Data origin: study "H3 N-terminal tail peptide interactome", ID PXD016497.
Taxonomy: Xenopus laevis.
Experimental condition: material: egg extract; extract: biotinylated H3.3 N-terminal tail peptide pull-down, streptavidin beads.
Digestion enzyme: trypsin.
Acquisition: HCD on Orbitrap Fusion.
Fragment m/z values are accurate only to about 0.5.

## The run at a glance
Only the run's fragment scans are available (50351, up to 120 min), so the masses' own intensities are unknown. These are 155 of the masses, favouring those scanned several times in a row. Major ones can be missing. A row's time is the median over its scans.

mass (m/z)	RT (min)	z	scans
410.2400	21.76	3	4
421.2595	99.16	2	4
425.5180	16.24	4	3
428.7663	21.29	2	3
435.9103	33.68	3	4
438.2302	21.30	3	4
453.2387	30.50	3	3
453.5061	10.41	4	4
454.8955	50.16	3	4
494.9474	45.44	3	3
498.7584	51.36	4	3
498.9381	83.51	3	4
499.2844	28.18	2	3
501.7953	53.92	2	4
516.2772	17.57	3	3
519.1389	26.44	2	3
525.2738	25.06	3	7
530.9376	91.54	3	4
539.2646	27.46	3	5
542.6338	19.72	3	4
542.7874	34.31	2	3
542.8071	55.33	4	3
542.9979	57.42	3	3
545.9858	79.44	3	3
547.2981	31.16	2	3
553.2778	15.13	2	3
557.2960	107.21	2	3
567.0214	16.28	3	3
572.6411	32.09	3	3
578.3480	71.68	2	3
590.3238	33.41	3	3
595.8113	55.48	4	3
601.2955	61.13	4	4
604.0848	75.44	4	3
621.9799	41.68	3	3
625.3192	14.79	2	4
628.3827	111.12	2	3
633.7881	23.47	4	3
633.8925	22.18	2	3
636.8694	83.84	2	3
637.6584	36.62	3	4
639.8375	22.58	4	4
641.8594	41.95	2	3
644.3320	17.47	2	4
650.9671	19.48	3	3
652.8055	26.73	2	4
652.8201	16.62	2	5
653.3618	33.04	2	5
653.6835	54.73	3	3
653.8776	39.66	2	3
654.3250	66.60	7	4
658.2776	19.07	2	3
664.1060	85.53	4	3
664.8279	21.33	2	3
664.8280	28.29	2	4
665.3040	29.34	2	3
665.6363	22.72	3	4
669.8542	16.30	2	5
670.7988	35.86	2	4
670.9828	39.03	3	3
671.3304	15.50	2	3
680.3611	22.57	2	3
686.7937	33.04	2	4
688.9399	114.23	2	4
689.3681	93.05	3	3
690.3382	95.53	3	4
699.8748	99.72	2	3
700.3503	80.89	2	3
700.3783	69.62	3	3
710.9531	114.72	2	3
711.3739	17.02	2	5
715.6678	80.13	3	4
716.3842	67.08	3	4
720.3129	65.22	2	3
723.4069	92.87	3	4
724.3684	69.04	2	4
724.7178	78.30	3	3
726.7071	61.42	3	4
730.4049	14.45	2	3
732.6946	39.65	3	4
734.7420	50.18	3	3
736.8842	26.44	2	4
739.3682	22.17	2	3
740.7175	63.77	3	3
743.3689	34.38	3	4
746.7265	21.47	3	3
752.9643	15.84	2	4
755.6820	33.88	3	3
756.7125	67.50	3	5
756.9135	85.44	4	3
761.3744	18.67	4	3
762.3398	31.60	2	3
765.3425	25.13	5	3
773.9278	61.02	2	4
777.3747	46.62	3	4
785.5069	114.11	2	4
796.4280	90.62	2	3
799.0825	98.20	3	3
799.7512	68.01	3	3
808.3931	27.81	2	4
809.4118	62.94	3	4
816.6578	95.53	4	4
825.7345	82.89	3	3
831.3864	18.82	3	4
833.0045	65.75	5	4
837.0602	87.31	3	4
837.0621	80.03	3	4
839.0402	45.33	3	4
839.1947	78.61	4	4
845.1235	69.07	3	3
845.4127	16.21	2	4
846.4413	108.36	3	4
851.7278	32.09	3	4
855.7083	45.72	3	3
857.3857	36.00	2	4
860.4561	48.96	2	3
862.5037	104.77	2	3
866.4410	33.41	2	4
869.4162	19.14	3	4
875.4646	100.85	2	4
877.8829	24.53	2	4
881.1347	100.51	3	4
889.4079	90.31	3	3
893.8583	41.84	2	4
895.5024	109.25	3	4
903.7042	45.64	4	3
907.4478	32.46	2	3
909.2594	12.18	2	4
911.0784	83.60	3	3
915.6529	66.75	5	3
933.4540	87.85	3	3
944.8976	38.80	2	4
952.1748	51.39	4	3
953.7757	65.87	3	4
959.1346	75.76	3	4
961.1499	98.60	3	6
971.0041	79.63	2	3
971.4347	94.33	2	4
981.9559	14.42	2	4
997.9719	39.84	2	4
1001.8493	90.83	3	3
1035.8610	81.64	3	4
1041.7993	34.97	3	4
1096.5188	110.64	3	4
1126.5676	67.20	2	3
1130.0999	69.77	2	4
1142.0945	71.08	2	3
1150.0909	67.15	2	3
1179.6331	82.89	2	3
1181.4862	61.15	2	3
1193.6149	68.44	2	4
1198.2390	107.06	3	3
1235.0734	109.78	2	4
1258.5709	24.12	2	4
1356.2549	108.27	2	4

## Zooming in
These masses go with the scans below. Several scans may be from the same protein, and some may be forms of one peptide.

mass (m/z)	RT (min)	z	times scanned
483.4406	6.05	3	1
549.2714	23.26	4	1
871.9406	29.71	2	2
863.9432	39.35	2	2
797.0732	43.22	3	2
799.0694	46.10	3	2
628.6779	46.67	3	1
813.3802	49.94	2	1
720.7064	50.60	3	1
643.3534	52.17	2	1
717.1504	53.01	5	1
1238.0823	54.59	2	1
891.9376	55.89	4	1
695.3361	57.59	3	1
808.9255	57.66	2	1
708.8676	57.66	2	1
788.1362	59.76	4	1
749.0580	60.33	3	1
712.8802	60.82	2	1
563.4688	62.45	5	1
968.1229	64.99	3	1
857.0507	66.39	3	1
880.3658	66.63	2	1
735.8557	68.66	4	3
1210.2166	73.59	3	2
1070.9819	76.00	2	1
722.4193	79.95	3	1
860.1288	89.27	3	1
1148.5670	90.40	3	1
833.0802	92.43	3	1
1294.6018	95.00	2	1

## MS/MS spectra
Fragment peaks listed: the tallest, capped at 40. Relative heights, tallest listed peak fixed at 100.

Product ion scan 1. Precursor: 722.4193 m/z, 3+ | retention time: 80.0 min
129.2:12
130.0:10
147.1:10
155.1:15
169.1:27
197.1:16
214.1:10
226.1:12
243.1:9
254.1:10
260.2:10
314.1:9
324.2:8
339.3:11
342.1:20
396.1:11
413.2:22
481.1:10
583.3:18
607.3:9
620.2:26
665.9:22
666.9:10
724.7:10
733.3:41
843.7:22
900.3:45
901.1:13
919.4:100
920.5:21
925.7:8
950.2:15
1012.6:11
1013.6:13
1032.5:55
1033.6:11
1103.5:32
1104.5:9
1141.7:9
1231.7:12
What it could be:
- IGPVLDDTTLQSDVKPILLK 0.90
Protein: a variant or close relative of Uncharacterized protein (XELAEV_18035488mg, A0A974CG04)
Annotation:
- 900.3: y16 2+
- 665.9: y18 3+
- 843.7: y15 2+
- 583.3: y5
- 129.2: y1-H2O
- 1012.6: y9
- 339.3: a4
- 147.1: y1
- 260.2: y2
- 243.1: y2-NH3
- 925.7: y8

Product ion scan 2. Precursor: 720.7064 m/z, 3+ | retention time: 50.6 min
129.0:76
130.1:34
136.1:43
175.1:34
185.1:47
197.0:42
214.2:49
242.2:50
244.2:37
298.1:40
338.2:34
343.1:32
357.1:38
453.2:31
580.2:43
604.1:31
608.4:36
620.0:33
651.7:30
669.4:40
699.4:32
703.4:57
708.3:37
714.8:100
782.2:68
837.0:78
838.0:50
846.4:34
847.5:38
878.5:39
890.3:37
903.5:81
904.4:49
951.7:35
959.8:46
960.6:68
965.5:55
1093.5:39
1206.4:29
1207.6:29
What it could be:
- QLLDQVEQIQKEQNYQR 0.99
Protein: LOC398475 protein (LOC398475, Q7ZYH8)
Annotation:
- 714.8: precursor-H2O 3+
- 903.5: y14 2+
- 965.5: y7
- 242.2: b2
- 214.2: a2
- 959.8: y15 2+
- 580.2: y4
- 136.1: immonium Y
- 1093.5: y8
- 708.3: y5
- 338.2: b3-NH3
- 846.4: y13 2+
- 175.1: y1
- 604.1: y9 2+
- 453.2: b4-NH3
- 1206.4: y9

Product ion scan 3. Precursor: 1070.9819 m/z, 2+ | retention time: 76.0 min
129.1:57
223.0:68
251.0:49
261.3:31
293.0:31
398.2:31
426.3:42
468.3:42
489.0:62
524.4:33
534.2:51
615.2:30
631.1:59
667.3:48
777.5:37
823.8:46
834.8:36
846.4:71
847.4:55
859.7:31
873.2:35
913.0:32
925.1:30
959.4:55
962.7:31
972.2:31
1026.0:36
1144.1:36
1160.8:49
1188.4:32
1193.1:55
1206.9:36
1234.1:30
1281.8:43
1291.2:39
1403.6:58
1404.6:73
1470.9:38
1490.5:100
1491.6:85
What it could be:
- SYEDGVSDTDLISQYSFSK 0.90
Protein: Exonuclease 1 (exo1, Q9W6K2)
Annotation:
- 1490.5: y13
- 1491.6: y13 iso1
- 846.4: y7
- 223.0: a2
- 631.1: y5
- 1403.6: y12
- 129.1: y1-H2O
- 959.4: y8
- 251.0: b2
- 823.8: y15 2+
- 468.3: y4

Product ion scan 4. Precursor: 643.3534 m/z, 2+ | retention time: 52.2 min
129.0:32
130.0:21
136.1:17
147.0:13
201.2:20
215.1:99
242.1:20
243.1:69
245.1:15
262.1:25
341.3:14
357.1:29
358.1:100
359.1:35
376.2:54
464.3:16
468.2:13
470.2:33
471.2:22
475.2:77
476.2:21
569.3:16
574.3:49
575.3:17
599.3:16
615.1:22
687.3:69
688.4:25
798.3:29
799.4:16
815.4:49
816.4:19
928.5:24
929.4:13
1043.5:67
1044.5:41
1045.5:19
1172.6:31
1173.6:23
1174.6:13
What it could be:
- IEDLQLVVNDK 0.99
Protein: 26S proteasome regulatory subunit 8 (psmc5, P46470)
Annotation:
- 358.1: b3
- 215.1: a2
- 475.2: y4
- 687.3: y6
- 243.1: b2
- 1043.5: y9
- 376.2: y3
- 574.3: y5
- 815.4: y7
- 1044.5: y9 iso1
- 359.1: b3 iso1
- 129.0: y1-H2O
- 1172.6: y10
- 798.3: y7-NH3
- 262.1: y2
- 688.4: y6 iso1
- 928.5: y8
- 1173.6: y10 iso1
- 471.2: b4
- 476.2: y4 iso1
- 816.4: y7 iso1
- 575.3: y5 iso1
- 599.3: b5
- 799.4: y7-NH3 iso1
- 245.1: y2-NH3
- 147.0: y1
- 929.4: y8 iso1

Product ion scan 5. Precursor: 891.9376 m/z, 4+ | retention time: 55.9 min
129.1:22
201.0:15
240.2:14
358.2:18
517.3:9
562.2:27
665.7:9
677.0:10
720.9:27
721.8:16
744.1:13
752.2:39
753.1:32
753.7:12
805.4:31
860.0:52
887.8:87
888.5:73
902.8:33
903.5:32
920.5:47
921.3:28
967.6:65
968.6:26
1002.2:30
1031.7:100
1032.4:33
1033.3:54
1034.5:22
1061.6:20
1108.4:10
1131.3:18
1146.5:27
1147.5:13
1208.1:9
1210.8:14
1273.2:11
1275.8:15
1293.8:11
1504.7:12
What it could be:
- EVRPNIMDRSNEYSIEKPMEILDQDKQMR 0.90
Protein: Intracellular hyaluronan-binding protein 4.L (habp4.L, Q6PB22)
Annotation:
- 1031.7: b17 2+
- 967.6: b16 2+
- 1033.3: y8
- 920.5: y7
- 902.8: b15 2+
- 805.4: y6
- 1002.2: b25 3+
- 562.2: y4
- 1146.5: y9
- 1275.8: y10
- 201.0: a2
- 1147.5: y9 iso1
- 677.0: y5
- 517.3: y8 2+

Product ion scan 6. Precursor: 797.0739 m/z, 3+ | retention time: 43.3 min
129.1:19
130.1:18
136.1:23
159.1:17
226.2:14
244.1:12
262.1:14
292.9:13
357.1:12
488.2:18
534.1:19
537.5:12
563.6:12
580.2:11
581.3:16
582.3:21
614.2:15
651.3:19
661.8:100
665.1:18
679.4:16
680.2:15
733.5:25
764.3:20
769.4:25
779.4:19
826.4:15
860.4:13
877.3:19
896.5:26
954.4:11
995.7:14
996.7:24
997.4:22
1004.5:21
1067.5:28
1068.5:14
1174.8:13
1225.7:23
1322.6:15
What it could be:
- KDVKQPEELPPMTSASEYAIR 0.90
Protein: CCR4-NOT transcription complex subunit 1 isoform X1 (cnot1.S, A0A8J0V6Y7)
Annotation:
- 661.8: y12 2+
- 1067.5: b9
- 896.5: y8
- 1225.7: y11
- 136.1: immonium Y
- 997.4: y9
- 582.3: b5-NH3
- 534.1: b9 2+
- 651.3: y5
- 679.4: b6-NH3
- 581.3: b5-H2O
- 826.4: b15 2+
- 1322.6: y12
- 1068.5: b9 iso1
- 226.2: b2-H2O
- 244.1: b2
- 954.4: b8

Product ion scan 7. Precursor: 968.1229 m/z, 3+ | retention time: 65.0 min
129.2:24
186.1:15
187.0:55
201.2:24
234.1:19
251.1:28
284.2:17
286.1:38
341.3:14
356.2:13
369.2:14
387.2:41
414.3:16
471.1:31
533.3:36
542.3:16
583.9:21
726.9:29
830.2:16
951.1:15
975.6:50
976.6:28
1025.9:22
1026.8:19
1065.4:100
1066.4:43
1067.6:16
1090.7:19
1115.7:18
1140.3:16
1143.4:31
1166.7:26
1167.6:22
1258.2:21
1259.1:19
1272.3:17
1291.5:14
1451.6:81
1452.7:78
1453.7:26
What it could be: unidentified

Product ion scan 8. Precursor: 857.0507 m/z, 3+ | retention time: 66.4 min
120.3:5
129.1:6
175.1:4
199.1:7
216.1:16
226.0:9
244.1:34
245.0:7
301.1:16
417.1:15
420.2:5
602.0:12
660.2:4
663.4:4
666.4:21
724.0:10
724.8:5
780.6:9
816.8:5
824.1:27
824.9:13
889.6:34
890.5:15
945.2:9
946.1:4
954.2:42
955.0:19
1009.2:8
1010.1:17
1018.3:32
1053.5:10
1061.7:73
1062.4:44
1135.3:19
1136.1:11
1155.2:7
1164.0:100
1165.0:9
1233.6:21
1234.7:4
What it could be:
- NEGFSQEMSLDEWRSLQDQNR 0.99
Protein: Intracellular hyaluronan-binding protein 4.L (habp4.L, Q6PB22)
Annotation:
- 1164.0: y19 2+
- 1061.7: y17 2+
- 954.2: y15 2+
- 889.6: y14 2+
- 244.1: b2
- 1018.3: y16 2+
- 824.1: y13 2+
- 666.4: y10 2+
- 1135.3: y18 2+
- 216.1: a2
- 301.1: b3
- 417.1: y3
- 602.0: y9 2+
- 724.0: y11 2+
- 226.0: b2-H2O
- 945.2: y15-H2O 2+ or y15-NH3 2+
- 780.6: y12 2+
- 420.2: a4
- 120.3: immonium F
- 660.2: y5
- 663.4: b6
- 175.1: y1

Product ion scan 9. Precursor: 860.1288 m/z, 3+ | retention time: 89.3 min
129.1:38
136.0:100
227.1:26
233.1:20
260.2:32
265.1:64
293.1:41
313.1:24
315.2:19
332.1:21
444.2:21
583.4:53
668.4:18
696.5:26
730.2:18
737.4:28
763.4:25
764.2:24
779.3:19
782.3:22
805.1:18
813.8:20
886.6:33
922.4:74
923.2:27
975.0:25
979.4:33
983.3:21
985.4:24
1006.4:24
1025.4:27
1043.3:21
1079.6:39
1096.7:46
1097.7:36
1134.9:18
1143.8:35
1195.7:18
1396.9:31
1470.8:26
What it could be:
- YEESNIAFVENSVANSKLPLILK 0.99
Protein: protein-histidine N-methyltransferase (setd3.L, A0A1L8F9M7)
Annotation:
- 136.0: immonium Y
- 922.4: y17 2+
- 265.1: a2
- 583.4: y5
- 1096.7: y10
- 293.1: b2
- 1079.6: y20 2+
- 129.1: y1-H2O
- 1097.7: y10 iso1
- 1143.8: y21 2+
- 886.6: y16 2+
- 260.2: y2
- 1396.9: y13
- 696.5: y6
- 763.4: y14 2+
- 779.3: a7
- 1134.9: y21-H2O 2+
- 1195.7: y11

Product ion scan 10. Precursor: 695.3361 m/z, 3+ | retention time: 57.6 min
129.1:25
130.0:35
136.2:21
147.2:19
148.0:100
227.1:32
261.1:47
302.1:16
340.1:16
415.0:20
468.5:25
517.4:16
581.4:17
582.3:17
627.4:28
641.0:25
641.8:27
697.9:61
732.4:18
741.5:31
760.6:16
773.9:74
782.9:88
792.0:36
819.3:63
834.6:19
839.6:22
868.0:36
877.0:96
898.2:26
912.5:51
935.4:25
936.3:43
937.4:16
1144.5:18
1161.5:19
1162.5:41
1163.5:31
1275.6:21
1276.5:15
What it could be:
- GTAEGGHYELEHLSTIGALE 0.90
Protein: Snurportin-1 (snupn.L, A0A8J0UQW7)
Annotation:
- 148.0: y1
- 877.0: b17 2+
- 782.9: b15-H2O 2+
- 697.9: b13 2+
- 912.5: b18 2+
- 261.1: y2
- 792.0: b15 2+
- 868.0: b17-H2O 2+
- 741.5: b14 2+
- 839.6: b16-H2O 2+
- 136.2: immonium Y
- 732.4: b14-H2O 2+
- 1144.5: b11

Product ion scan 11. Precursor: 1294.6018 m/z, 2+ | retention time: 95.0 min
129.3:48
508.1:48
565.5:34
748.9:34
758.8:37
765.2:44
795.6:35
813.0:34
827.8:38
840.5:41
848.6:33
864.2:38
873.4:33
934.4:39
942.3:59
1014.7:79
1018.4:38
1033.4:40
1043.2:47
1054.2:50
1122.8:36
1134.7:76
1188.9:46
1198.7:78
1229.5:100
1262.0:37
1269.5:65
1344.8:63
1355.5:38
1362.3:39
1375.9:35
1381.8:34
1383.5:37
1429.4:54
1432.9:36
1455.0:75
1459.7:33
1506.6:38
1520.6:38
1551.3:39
What it could be: unknown

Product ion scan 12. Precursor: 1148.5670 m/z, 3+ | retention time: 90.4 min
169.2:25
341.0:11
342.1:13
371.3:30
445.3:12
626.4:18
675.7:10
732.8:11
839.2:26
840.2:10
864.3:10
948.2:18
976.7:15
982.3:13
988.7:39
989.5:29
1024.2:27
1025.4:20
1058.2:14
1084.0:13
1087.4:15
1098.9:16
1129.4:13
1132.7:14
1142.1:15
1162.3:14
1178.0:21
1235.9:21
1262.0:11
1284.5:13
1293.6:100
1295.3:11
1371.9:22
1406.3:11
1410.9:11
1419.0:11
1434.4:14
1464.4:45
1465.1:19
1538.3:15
What it could be:
- VRREEAFPHEVINVLADAPNPDDPEDFPALA 0.90
Protein: Intracellular hyaluronan-binding protein 4.L (habp4.L, Q6PB22)
Annotation:
- 1293.6: b23 2+
- 988.7: b17 2+
- 371.3: y4
- 1024.2: b18 2+
- 839.2: b14 2+
- 1235.9: b22 2+
- 1178.0: b21 2+
- 626.4: b10 2+
- 732.8: b12 2+
- 1406.3: b25 2+
- 675.7: b11 2+

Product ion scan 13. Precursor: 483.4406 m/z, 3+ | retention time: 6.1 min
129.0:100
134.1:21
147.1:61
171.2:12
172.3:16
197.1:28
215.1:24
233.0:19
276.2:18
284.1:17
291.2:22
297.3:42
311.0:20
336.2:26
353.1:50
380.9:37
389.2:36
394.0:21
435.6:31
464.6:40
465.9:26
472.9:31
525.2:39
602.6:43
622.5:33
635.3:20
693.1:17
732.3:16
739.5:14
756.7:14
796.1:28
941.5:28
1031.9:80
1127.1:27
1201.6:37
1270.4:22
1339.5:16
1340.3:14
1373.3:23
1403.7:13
What it could be: no reliable match

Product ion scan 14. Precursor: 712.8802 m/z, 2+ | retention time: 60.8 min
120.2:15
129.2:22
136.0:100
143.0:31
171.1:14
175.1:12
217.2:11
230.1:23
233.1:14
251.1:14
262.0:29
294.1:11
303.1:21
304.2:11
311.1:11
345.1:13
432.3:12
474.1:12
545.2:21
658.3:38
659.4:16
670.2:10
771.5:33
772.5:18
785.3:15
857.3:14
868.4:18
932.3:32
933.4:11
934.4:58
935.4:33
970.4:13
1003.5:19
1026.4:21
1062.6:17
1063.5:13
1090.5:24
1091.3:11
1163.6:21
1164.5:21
What it could be:
- FNTQYILLEQR 0.99
Protein: Helicase SKI2W (skiv2l.L, A0A8J1LGY7)
Annotation:
- 136.0: immonium Y
- 934.4: y7
- 658.3: y5
- 935.4: y7 iso1
- 771.5: y6
- 262.0: b2
- 1163.6: y9
- 303.1: y2
- 545.2: y4
- 772.5: y6 iso1
- 1062.6: y8
- 659.4: y5 iso1
- 1063.5: y8 iso1
- 345.1: b3-H2O
- 175.1: y1
- 432.3: y3
- 474.1: b4-NH3

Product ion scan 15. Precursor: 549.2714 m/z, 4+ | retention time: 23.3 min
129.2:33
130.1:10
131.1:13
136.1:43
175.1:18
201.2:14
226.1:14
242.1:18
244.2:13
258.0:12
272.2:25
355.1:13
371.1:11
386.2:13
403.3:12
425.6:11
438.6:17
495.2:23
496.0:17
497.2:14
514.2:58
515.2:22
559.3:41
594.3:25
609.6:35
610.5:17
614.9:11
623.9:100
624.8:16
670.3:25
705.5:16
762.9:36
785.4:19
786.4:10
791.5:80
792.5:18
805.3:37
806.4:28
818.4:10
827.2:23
What it could be:
- RDFTRAELQEYDGVQNPR 0.99
Protein: Membrane-associated progesterone receptor component 1 (pgrmc1.L, Q6GQL5)
Annotation:
- 623.9: b10 2+
- 791.5: b13 2+
- 514.2: y4
- 136.1: immonium Y
- 559.3: b9 2+
- 762.9: b12 2+
- 129.2: a1
- 594.3: y10-H2O 2+
- 670.3: y6
- 272.2: y2
- 495.2: b8 2+
- 515.2: y4 iso1
- 785.4: y7
- 175.1: y1
- 705.5: b11 2+
- 386.2: y3
- 244.2: a2
- 614.9: b10-H2O 2+
- 786.4: y7 iso1

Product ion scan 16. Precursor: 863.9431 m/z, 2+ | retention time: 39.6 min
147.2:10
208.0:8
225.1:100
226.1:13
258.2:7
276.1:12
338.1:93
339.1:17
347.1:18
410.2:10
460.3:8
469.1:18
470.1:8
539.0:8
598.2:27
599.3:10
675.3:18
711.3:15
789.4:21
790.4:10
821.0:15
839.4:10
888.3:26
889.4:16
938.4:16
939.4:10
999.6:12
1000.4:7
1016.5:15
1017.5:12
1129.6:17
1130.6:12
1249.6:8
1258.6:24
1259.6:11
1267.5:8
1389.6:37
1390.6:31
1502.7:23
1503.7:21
What it could be:
- SHLMEIQVNGGTIAEK 0.99
Protein: Large ribosomal subunit protein uL3 (rpl3.L, Q7ZYR1)
Annotation:
- 225.1: b2
- 338.1: b3
- 1389.6: y13
- 1390.6: y13 iso1
- 598.2: b5
- 888.3: y9
- 1258.6: y12
- 1502.7: y14
- 789.4: y8
- 1503.7: y14 iso1
- 347.1: y3
- 675.3: y7
- 469.1: b4
- 1129.6: y11
- 889.4: y9 iso1
- 938.4: b8
- 711.3: b6
- 1016.5: y10
- 276.1: y2
- 1130.6: y11 iso1
- 1259.6: y12 iso1
- 790.4: y8 iso1
- 839.4: b7
- 147.2: y1
- 599.3: b5 iso1
- 939.4: b8 iso1
- 1267.5: b12
- 460.3: y4
- 1249.6: b12-H2O
- 208.0: b2-NH3
- 258.2: y2-H2O

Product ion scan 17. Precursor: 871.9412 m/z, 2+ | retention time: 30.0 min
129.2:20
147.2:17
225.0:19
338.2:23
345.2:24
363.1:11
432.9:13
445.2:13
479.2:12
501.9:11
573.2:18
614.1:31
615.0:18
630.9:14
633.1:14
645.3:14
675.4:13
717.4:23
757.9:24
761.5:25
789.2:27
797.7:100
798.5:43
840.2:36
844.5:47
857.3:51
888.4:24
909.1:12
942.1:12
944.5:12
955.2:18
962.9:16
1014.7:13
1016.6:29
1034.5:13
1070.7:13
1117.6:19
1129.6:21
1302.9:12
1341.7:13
Against scan 16, the neutral mass is about 16.00 Da heavier. The peaks in common include that scan's b2, b3, y1, y7, y8, y9, y10 and y11. Shifted by that mass: scan 16's b5 to 614.1.
What it could be:
- SHLM[Oxidation]EIQVNGGTIAEK 0.99
Protein: Large ribosomal subunit protein uL3 (rpl3.L, Q7ZYR1)
Annotation:
- 614.1: b5
- 1016.6: y10
- 789.2: y8
- 888.4: y9
- 338.2: b3
- 1129.6: y11
- 129.2: y1-H2O
- 225.0: b2
- 147.2: y1
- 675.4: y7

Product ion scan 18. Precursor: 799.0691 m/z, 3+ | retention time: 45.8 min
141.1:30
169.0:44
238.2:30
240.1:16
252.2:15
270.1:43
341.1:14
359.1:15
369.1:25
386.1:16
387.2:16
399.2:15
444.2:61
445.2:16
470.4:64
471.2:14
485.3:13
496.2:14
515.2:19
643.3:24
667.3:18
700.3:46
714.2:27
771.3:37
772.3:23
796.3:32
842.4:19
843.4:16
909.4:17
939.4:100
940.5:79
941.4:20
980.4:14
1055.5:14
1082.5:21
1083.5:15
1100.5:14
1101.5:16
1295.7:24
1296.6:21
What it could be:
- LSSVPCGGAVSAAPASTPAAGGAAPAEK 0.90
Protein: Large ribosomal subunit protein P2 (XELAEV_18011978mg, A0A974HXZ6)
Annotation:
- 939.4: y11
- 470.4: y11 2+
- 444.2: y4
- 700.3: y8
- 270.1: b3-H2O
- 771.3: y9
- 369.1: b4-H2O
- 643.3: y7
- 1295.7: y15
- 1296.6: y15 iso1
- 1082.5: b13-H2O
- 842.4: y10
- 515.2: y5
- 387.2: b4
- 386.1: y9 2+
- 445.2: y4 iso1
- 1083.5: b13-H2O iso1
- 359.1: a4
- 1100.5: b13

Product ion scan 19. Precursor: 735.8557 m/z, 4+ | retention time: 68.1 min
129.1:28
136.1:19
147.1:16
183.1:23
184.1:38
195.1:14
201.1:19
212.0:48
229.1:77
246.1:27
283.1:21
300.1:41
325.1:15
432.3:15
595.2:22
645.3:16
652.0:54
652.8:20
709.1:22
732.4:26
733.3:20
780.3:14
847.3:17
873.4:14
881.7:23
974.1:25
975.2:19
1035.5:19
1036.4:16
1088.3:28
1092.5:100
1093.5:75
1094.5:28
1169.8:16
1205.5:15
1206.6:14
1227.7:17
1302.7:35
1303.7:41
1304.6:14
What it could be:
- NNASTDYDLSDKSINPLGGFVHYGEVK 0.99
Protein: Large ribosomal subunit protein uL3 (rpl3.L, Q7ZYR1)
Annotation:
- 1092.5: y10
- 229.1: b2
- 1093.5: y10 iso1
- 652.0: y12 2+
- 212.0: b2-NH3
- 300.1: b3
- 1302.7: y12
- 129.1: y1-H2O
- 1088.3: y20 2+
- 246.1: y2
- 732.4: y6
- 974.1: y18 2+
- 709.1: y13 2+
- 595.2: y5
- 283.1: b3-NH3
- 201.1: a2
- 1035.5: y9
- 136.1: immonium Y
- 147.1: y1
- 1169.8: y21 2+
- 1205.5: y11
- 432.3: y4
- 1206.6: y11 iso1
- 873.4: y16 2+
- 780.3: y21 3+

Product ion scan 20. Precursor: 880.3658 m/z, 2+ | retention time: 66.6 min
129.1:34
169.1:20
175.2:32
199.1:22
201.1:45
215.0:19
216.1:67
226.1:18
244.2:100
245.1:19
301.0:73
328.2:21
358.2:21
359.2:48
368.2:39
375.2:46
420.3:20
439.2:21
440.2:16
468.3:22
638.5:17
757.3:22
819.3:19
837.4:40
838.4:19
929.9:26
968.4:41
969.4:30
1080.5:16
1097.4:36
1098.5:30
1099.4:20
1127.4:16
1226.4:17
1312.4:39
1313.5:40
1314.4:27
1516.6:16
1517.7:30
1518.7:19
Relative to scan 8, this peptide measures about 809.41 Da lighter. The peaks in common include that scan's b2, b3 and y1.
What it could be:
- NEGFSQEMSLDEW[Dioxidation]R 0.80
Protein: Intracellular hyaluronan-binding protein 4.L (habp4.L, Q6PB22), if the peptide is right
Annotation:
- 244.2: b2
- 301.0: b3
- 216.1: a2
- 375.2: y2-H2O
- 968.4: y7
- 837.4: y6
- 1313.5: y10 iso1
- 1312.4: y10
- 1097.4: y8
- 175.2: y1
- 1098.5: y8 iso1
- 969.4: y7 iso1
- 420.3: a4
- 819.3: y6-H2O
- 838.4: y6 iso1
- 226.1: b2-H2O
- 1080.5: y8-NH3
- 1516.6: y12

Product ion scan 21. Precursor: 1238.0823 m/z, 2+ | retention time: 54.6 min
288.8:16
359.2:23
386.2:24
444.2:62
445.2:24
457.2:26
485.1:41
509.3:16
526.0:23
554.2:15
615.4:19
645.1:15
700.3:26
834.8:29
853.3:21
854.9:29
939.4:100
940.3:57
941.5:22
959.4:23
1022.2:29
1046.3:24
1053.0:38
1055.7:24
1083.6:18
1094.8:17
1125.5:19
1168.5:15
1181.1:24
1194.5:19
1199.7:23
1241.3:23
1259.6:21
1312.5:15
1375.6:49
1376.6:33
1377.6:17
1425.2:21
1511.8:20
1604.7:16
Compared with scan 18, the neutral mass is about 79.96 Da heavier. The peaks in common include scan 18's y4, y8 and y11. Moved by the same mass: that scan's y15 to 1375.6.
What it could be:
- LSSVPCGGAVSAAPAST[Phospho]PAAGGAAPAEK 0.75
- LSSVPCGGAVSAAPAS[Phospho]TPAAGGAAPAEK 0.15
The fragments leave the site open.
Protein: Large ribosomal subunit protein P2 (XELAEV_18011978mg, A0A974HXZ6)
Annotation for the first candidate:
- 939.4: y11
- 444.2: y4
- 940.3: y11 iso1
- 1375.6: y15
- 1376.6: y15 iso1
- 700.3: y8
- 445.2: y4 iso1
- 359.2: a4
- 853.3: b10-H2O
- 1094.8: y25 2+
- 1604.7: y18

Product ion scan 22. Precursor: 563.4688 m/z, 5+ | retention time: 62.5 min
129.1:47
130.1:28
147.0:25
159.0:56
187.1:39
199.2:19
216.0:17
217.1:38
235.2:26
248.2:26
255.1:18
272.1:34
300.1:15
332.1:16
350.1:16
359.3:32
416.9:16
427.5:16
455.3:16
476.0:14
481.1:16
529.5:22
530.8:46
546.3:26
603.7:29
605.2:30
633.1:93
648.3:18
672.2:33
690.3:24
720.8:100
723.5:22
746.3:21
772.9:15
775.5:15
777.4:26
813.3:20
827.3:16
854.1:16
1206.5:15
What it could be:
- MDRTEISQWILPHDYDHADLETK 0.99
Protein: reticulocalbin 3 L homeolog isoform X1 (rcn3.L, A0A8J0T8K1)
Annotation:
- 720.8: y12 2+
- 633.1: b5
- 159.0: immonium W
- 129.1: y1-H2O
- 672.2: y11 2+
- 605.2: y5
- 603.7: y10 2+
- 546.3: y9 2+
- 248.2: y2
- 777.4: y13 2+
- 147.0: y1
- 690.3: y17 3+
- 746.3: b6
- 813.3: y7
- 481.1: y12 3+ or b8 2+
- 775.5: b19 3+
- 1206.5: y10

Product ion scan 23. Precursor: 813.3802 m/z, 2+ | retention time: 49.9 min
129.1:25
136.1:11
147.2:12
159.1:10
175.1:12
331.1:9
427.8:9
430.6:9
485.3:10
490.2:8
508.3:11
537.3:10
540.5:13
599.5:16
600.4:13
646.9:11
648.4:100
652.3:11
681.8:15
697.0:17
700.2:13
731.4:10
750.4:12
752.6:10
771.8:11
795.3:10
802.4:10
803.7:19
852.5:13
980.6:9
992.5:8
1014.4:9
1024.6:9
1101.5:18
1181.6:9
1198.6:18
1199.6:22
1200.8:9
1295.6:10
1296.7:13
What it could be:
- SENPPSYNSIFNTR 0.85
Protein: MGC83830 protein (tmem171.L, Q6DFB4)
Annotation:
- 648.4: y11 2+
- 1101.5: y9
- 1198.6: y10
- 175.1: y1
- 136.1: immonium Y
- 508.3: b5-NH3
- 1295.6: y11
- 537.3: y4
- 331.1: b3
- 1014.4: y8
- 1181.6: y10-NH3

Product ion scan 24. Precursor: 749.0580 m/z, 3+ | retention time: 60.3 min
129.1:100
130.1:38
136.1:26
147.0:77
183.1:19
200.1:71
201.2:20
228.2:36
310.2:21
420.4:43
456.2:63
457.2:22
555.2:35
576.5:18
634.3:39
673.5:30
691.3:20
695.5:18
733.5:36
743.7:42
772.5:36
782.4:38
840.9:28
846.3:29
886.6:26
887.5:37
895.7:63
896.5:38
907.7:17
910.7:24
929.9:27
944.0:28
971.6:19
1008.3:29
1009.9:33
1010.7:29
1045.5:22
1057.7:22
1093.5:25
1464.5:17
What it could be:
- NISNEHSPVDLEAHFVPLVK 0.99
Protein: Uncharacterized protein (XELAEV_18035488mg, A0A974CG04)
Annotation:
- 129.1: y1-H2O
- 147.0: y1
- 200.1: a2
- 456.2: y4
- 895.7: b16 2+
- 420.4: y7 2+
- 634.3: y11 2+
- 782.4: b7
- 228.2: b2 or y2-H2O
- 772.5: b14 2+
- 555.2: y5
- 1009.9: y18 2+
- 673.5: y18 3+
- 846.3: b15 2+
- 944.0: b17 2+
- 886.6: b16-H2O 2+
- 1093.5: b10
- 910.7: y8
- 457.2: y4 iso1
- 576.5: y10 2+
- 695.5: b6 or b13-NH3 2+

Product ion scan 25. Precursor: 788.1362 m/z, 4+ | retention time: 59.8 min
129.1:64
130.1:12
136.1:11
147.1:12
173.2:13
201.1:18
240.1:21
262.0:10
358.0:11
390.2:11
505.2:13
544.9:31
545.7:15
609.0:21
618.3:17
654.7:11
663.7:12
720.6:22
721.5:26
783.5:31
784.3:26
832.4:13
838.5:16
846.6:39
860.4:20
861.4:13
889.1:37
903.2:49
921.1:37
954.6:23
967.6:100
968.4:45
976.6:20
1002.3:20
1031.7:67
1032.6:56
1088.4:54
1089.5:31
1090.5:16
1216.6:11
Relative to scan 5, this peptide measures about 415.21 Da lighter. Recurring here: that scan's b15 2+, b16 2+ and b17 2+. Moved by the same mass: that scan's y4 to 147.1 (y1 here), y5 to 262.0 (y2 here), y6 to 390.2 (y3 here), y7 to 505.2 (y4 here), y8 to 618.3 (y5 here).
What it could be:
- EVRPNIMDRSNEYSIEKPMEILDQDK 0.99
Protein: Intracellular hyaluronan-binding protein 4.L (habp4.L, Q6PB22)
Annotation:
- 967.6: b16 2+
- 1031.7: b17 2+
- 129.1: y1-H2O
- 1088.4: y9
- 903.2: b15 2+
- 846.6: b14 2+
- 921.1: b23 3+
- 1089.5: y9 iso1
- 544.9: y9 2+
- 721.5: b12 2+
- 720.6: b18 3+
- 609.0: y10 2+
- 860.4: y7
- 976.6: y16 2+
- 201.1: a2
- 618.3: y5
- 505.2: y4
- 861.4: y7 iso1
- 147.1: y1
- 390.2: y3
- 1216.6: y10
- 136.1: immonium Y
- 262.0: y2

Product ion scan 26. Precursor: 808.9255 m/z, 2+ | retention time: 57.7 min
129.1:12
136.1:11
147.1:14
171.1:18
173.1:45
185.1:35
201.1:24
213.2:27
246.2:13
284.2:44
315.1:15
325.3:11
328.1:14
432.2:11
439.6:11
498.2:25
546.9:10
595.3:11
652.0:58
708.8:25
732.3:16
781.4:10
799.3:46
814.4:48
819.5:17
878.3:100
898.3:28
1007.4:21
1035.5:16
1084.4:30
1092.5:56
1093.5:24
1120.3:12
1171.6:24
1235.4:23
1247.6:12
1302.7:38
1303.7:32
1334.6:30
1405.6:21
Relative to scan 19, this peptide measures about 1323.56 Da lighter. Recurring here: that scan's y4, y5, y6, y9, y10, y12, y12 2+ and y13 2+.
What it could be:
- SINPLGGFVHYGEVK 0.99
Protein: Large ribosomal subunit protein uL3 (rpl3.L, Q7ZYR1)
Annotation:
- 652.0: y12 2+
- 1092.5: y10
- 814.4: y7-NH3
- 173.1: a2
- 1302.7: y12
- 1303.7: y12 iso1
- 708.8: y13 2+
- 1093.5: y10 iso1
- 201.1: b2
- 732.3: y6
- 1035.5: y9
- 315.1: b3
- 147.1: y1
- 246.2: y2
- 129.1: y1-H2O
- 432.2: y4
- 136.1: immonium Y
- 595.3: y5
- 546.9: y10 2+

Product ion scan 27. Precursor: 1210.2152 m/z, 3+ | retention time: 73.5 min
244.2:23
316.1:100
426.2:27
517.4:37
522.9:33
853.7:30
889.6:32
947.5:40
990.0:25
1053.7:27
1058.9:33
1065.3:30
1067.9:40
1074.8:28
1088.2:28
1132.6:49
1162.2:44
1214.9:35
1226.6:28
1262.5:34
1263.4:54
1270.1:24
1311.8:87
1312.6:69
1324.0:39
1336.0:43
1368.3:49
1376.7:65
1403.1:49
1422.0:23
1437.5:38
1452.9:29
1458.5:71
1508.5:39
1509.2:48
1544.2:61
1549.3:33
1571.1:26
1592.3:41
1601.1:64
What it could be:
- SDIINATYEPTEEECEWKVEEEDISGDLKEK 0.90
Protein: Nucleosome assembly protein 1-like 1-A (nap1l1-a, Q4U0Y4)
Annotation:
- 316.1: b3
- 1311.8: y22 2+
- 1601.1: y27 2+
- 1544.2: y26 2+
- 1263.4: y21 2+
- 1508.5: y25 2+
- 517.4: y4
- 1262.5: y11
- 889.6: y8
- 1074.8: y18-H2O 2+ or y18-NH3 2+

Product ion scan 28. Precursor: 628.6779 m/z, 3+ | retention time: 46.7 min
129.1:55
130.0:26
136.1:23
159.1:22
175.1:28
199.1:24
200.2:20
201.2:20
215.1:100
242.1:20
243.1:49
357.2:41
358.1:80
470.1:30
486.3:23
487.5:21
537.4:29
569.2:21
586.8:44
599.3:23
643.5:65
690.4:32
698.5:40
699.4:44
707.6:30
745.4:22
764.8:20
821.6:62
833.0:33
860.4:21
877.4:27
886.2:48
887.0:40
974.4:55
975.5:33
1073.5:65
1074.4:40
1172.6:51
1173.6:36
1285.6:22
Against scan 4, this peptide measures about 598.32 Da heavier. Recurring here: scan 4's b2, b3 and b5. Moved by the same mass: that scan's y1 to 745.4 (y6 here), y2 to 860.4 (y7 here), y3 to 974.4 (y8 here), y4 to 1073.5 (y9 here), y5 to 1172.6 (y10 here).
What it could be:
- IEDLQLVVNDKSQNLR 0.99
Protein: 26S proteasome regulatory subunit 8 (psmc5, P46470)
Annotation:
- 215.1: a2
- 358.1: b3
- 643.5: y11 2+
- 1073.5: y9
- 821.6: y14 2+
- 974.4: y8
- 1172.6: y10
- 243.1: b2
- 886.2: y15 2+
- 586.8: y10 2+
- 1074.4: y9 iso1
- 1173.6: y10 iso1
- 975.5: y8 iso1
- 707.6: y12 2+
- 537.4: y9 2+
- 175.1: y1
- 877.4: y15-NH3 2+ or y15-H2O 2+
- 599.3: b5
- 745.4: y6
- 1285.6: y11
- 860.4: y7

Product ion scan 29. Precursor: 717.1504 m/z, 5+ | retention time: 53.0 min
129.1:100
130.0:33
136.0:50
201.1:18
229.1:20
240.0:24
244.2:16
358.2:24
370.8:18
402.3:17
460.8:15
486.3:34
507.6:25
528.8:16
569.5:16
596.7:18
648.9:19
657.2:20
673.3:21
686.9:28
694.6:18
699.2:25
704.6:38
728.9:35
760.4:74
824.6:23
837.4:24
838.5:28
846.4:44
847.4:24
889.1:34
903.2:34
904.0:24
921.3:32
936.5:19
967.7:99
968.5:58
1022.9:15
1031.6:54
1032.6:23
What it could be:
- EVRPNIMDRSNEYSIEKPMEILDQDKQM[Oxidation]R via the M+1 peak 0.65
- EVRPNIMDRSNEYSIEKPM[Oxidation]EILDQDKQMR via the M+1 peak 0.25
The fragments leave the site open.
Protein: Intracellular hyaluronan-binding protein 4.L (habp4.L, Q6PB22)
Annotation for the first candidate:
- 967.7: b16 2+
- 760.4: y12 2+
- 1031.6: b17 2+
- 136.0: immonium Y
- 846.4: b14 2+
- 889.1: y14 2+
- 903.2: b15 2+
- 837.4: b14-H2O 2+
- 824.6: y13 2+
- 657.2: b11 2+
- 229.1: b2
- 936.5: y7
- 201.1: a2

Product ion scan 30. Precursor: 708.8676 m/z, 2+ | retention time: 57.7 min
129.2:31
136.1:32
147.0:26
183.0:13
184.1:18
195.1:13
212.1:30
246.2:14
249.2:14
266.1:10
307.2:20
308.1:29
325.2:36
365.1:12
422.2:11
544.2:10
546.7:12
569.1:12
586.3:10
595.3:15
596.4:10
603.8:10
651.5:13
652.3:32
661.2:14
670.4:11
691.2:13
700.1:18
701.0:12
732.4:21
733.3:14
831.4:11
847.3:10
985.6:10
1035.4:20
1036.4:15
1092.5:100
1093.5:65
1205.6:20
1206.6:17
Relative to scan 26, this peptide measures about 200.12 Da lighter. Shared peaks include scan 26's y1, y2, y5, y6, y9, y10 and y12 2+.
What it could be:
- NPLGGFVHYGEVK 0.99
Protein: Large ribosomal subunit protein uL3 (rpl3.L, Q7ZYR1)
Annotation:
- 1092.5: y10
- 1093.5: y10 iso1
- 325.2: b3
- 136.1: immonium Y
- 652.3: y12 2+
- 129.2: y1-H2O
- 212.1: b2
- 308.1: b3-NH3
- 147.0: y1
- 732.4: y6
- 1205.6: y11
- 1035.4: y9
- 307.2: b3-H2O
- 700.1: precursor-H2O 2+
- 184.1: a2
- 1206.6: y11 iso1
- 1036.4: y9 iso1
- 595.3: y5
- 246.2: y2
- 195.1: b2-NH3
- 365.1: b4-NH3
- 831.4: y7
- 422.2: b5-NH3
- 586.3: b6
- 603.8: y11 2+

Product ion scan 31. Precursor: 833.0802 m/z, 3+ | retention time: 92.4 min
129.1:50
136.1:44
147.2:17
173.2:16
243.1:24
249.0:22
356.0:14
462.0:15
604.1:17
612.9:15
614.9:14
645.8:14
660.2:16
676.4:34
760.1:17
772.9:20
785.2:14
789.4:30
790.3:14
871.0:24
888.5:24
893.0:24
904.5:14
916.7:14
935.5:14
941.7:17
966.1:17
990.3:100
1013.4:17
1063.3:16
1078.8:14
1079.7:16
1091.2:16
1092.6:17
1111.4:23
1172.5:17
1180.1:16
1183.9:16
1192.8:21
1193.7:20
What it could be:
- IYNQPPHPTMSVDEVLEMLQR 0.90
Protein: CCR4-NOT transcription complex subunit 1 isoform X1 (cnot1.S, A0A8J0V6Y7)
Annotation:
- 990.3: y17 2+
- 136.1: immonium Y
- 676.4: y5
- 789.4: y6
- 888.5: y7
- 893.0: y15 2+
- 1111.4: y19 2+
- 249.0: a2
- 1192.8: y20 2+
- 941.7: y16 2+
- 660.2: y11 2+
- 790.3: y6 iso1

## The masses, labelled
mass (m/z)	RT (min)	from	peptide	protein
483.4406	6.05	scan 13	unknown	-
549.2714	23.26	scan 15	RDFTRAELQEYDGVQNPR	pgrmc1.L
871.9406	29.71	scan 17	SHLM[Oxidation]EIQVNGGTIAEK	rpl3.L
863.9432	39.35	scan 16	SHLMEIQVNGGTIAEK	rpl3.L
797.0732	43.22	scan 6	KDVKQPEELPPMTSASEYAIR	cnot1.S
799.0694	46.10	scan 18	LSSVPCGGAVSAAPASTPAAGGAAPAEK	Large ribosomal subunit protein P2 (A0A974HXZ6)
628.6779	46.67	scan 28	IEDLQLVVNDKSQNLR	psmc5
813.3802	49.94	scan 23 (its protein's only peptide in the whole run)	SENPPSYNSIFNTR	tmem171.L (rests on one peptide)
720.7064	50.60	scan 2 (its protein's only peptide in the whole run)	QLLDQVEQIQKEQNYQR	LOC398475 protein (Q7ZYH8) (rests on one peptide)
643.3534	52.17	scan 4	IEDLQLVVNDK	psmc5
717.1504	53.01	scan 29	EVRPNIMDRSNEYSIEKPMEILDQDKQM[Oxidation]R via the M+1 peak (site uncertain)	habp4.L
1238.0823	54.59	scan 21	LSSVPCGGAVSAAPAST[Phospho]PAAGGAAPAEK (site uncertain)	Large ribosomal subunit protein P2 (A0A974HXZ6)
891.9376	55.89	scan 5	EVRPNIMDRSNEYSIEKPMEILDQDKQMR	habp4.L
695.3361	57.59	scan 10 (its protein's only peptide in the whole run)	GTAEGGHYELEHLSTIGALE	snupn.L (rests on one peptide)
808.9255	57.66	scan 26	SINPLGGFVHYGEVK	rpl3.L
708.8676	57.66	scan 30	NPLGGFVHYGEVK	rpl3.L
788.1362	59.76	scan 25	EVRPNIMDRSNEYSIEKPMEILDQDK	habp4.L
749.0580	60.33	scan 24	NISNEHSPVDLEAHFVPLVK	Uncharacterized protein (A0A974CG04)
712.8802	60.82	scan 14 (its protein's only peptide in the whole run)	FNTQYILLEQR	skiv2l.L (rests on one peptide)
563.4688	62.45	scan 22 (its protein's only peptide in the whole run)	MDRTEISQWILPHDYDHADLETK	rcn3.L (rests on one peptide)
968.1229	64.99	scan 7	unknown	-
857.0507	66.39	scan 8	NEGFSQEMSLDEWRSLQDQNR	habp4.L
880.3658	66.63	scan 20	NEGFSQEMSLDEW[Dioxidation]R (uncertain)	habp4.L, if the peptide is right
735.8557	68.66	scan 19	NNASTDYDLSDKSINPLGGFVHYGEVK	rpl3.L
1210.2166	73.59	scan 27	SDIINATYEPTEEECEWKVEEEDISGDLKEK	nap1l1-a
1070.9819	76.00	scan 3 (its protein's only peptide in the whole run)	SYEDGVSDTDLISQYSFSK	exo1 (rests on one peptide)
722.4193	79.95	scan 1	IGPVLDDTTLQSDVKPILLK	a variant or close relative of Uncharacterized protein (A0A974CG04)
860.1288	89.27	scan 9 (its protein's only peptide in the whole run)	YEESNIAFVENSVANSKLPLILK	setd3.L (rests on one peptide)
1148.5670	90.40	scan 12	VRREEAFPHEVINVLADAPNPDDPEDFPALA	habp4.L
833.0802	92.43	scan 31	IYNQPPHPTMSVDEVLEMLQR	cnot1.S
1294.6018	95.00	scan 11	unknown	-

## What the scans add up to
- Scans 1 and 24: 2 peptides of Uncharacterized protein (XELAEV_18035488mg, A0A974CG04) or of its close relatives.
- Scans 4 and 28: 2 peptides of 26S proteasome regulatory subunit 8 (psmc5, P46470). These scans cover residues 23-38 of its 461 residues.
- Scans 5, 8, 12, 25 and 29: 4 peptides of Intracellular hyaluronan-binding protein 4.L (habp4.L, Q6PB22). These scans cover residues 157-185, 280-300 and 374-404 of its 404 residues. Scan 20 may belong here too.
- Scans 6 and 31: 2 peptides of CCR4-NOT transcription complex subunit 1 isoform X1 (cnot1.S, A0A8J0V6Y7). These scans cover residues 849-869 and 1335-1355 of its 2416 residues.
- Scans 16, 17, 19, 26 and 30: 4 peptides of Large ribosomal subunit protein uL3 (rpl3.L, Q7ZYR1). These scans cover residues 178-193 and 301-327 of its 403 residues.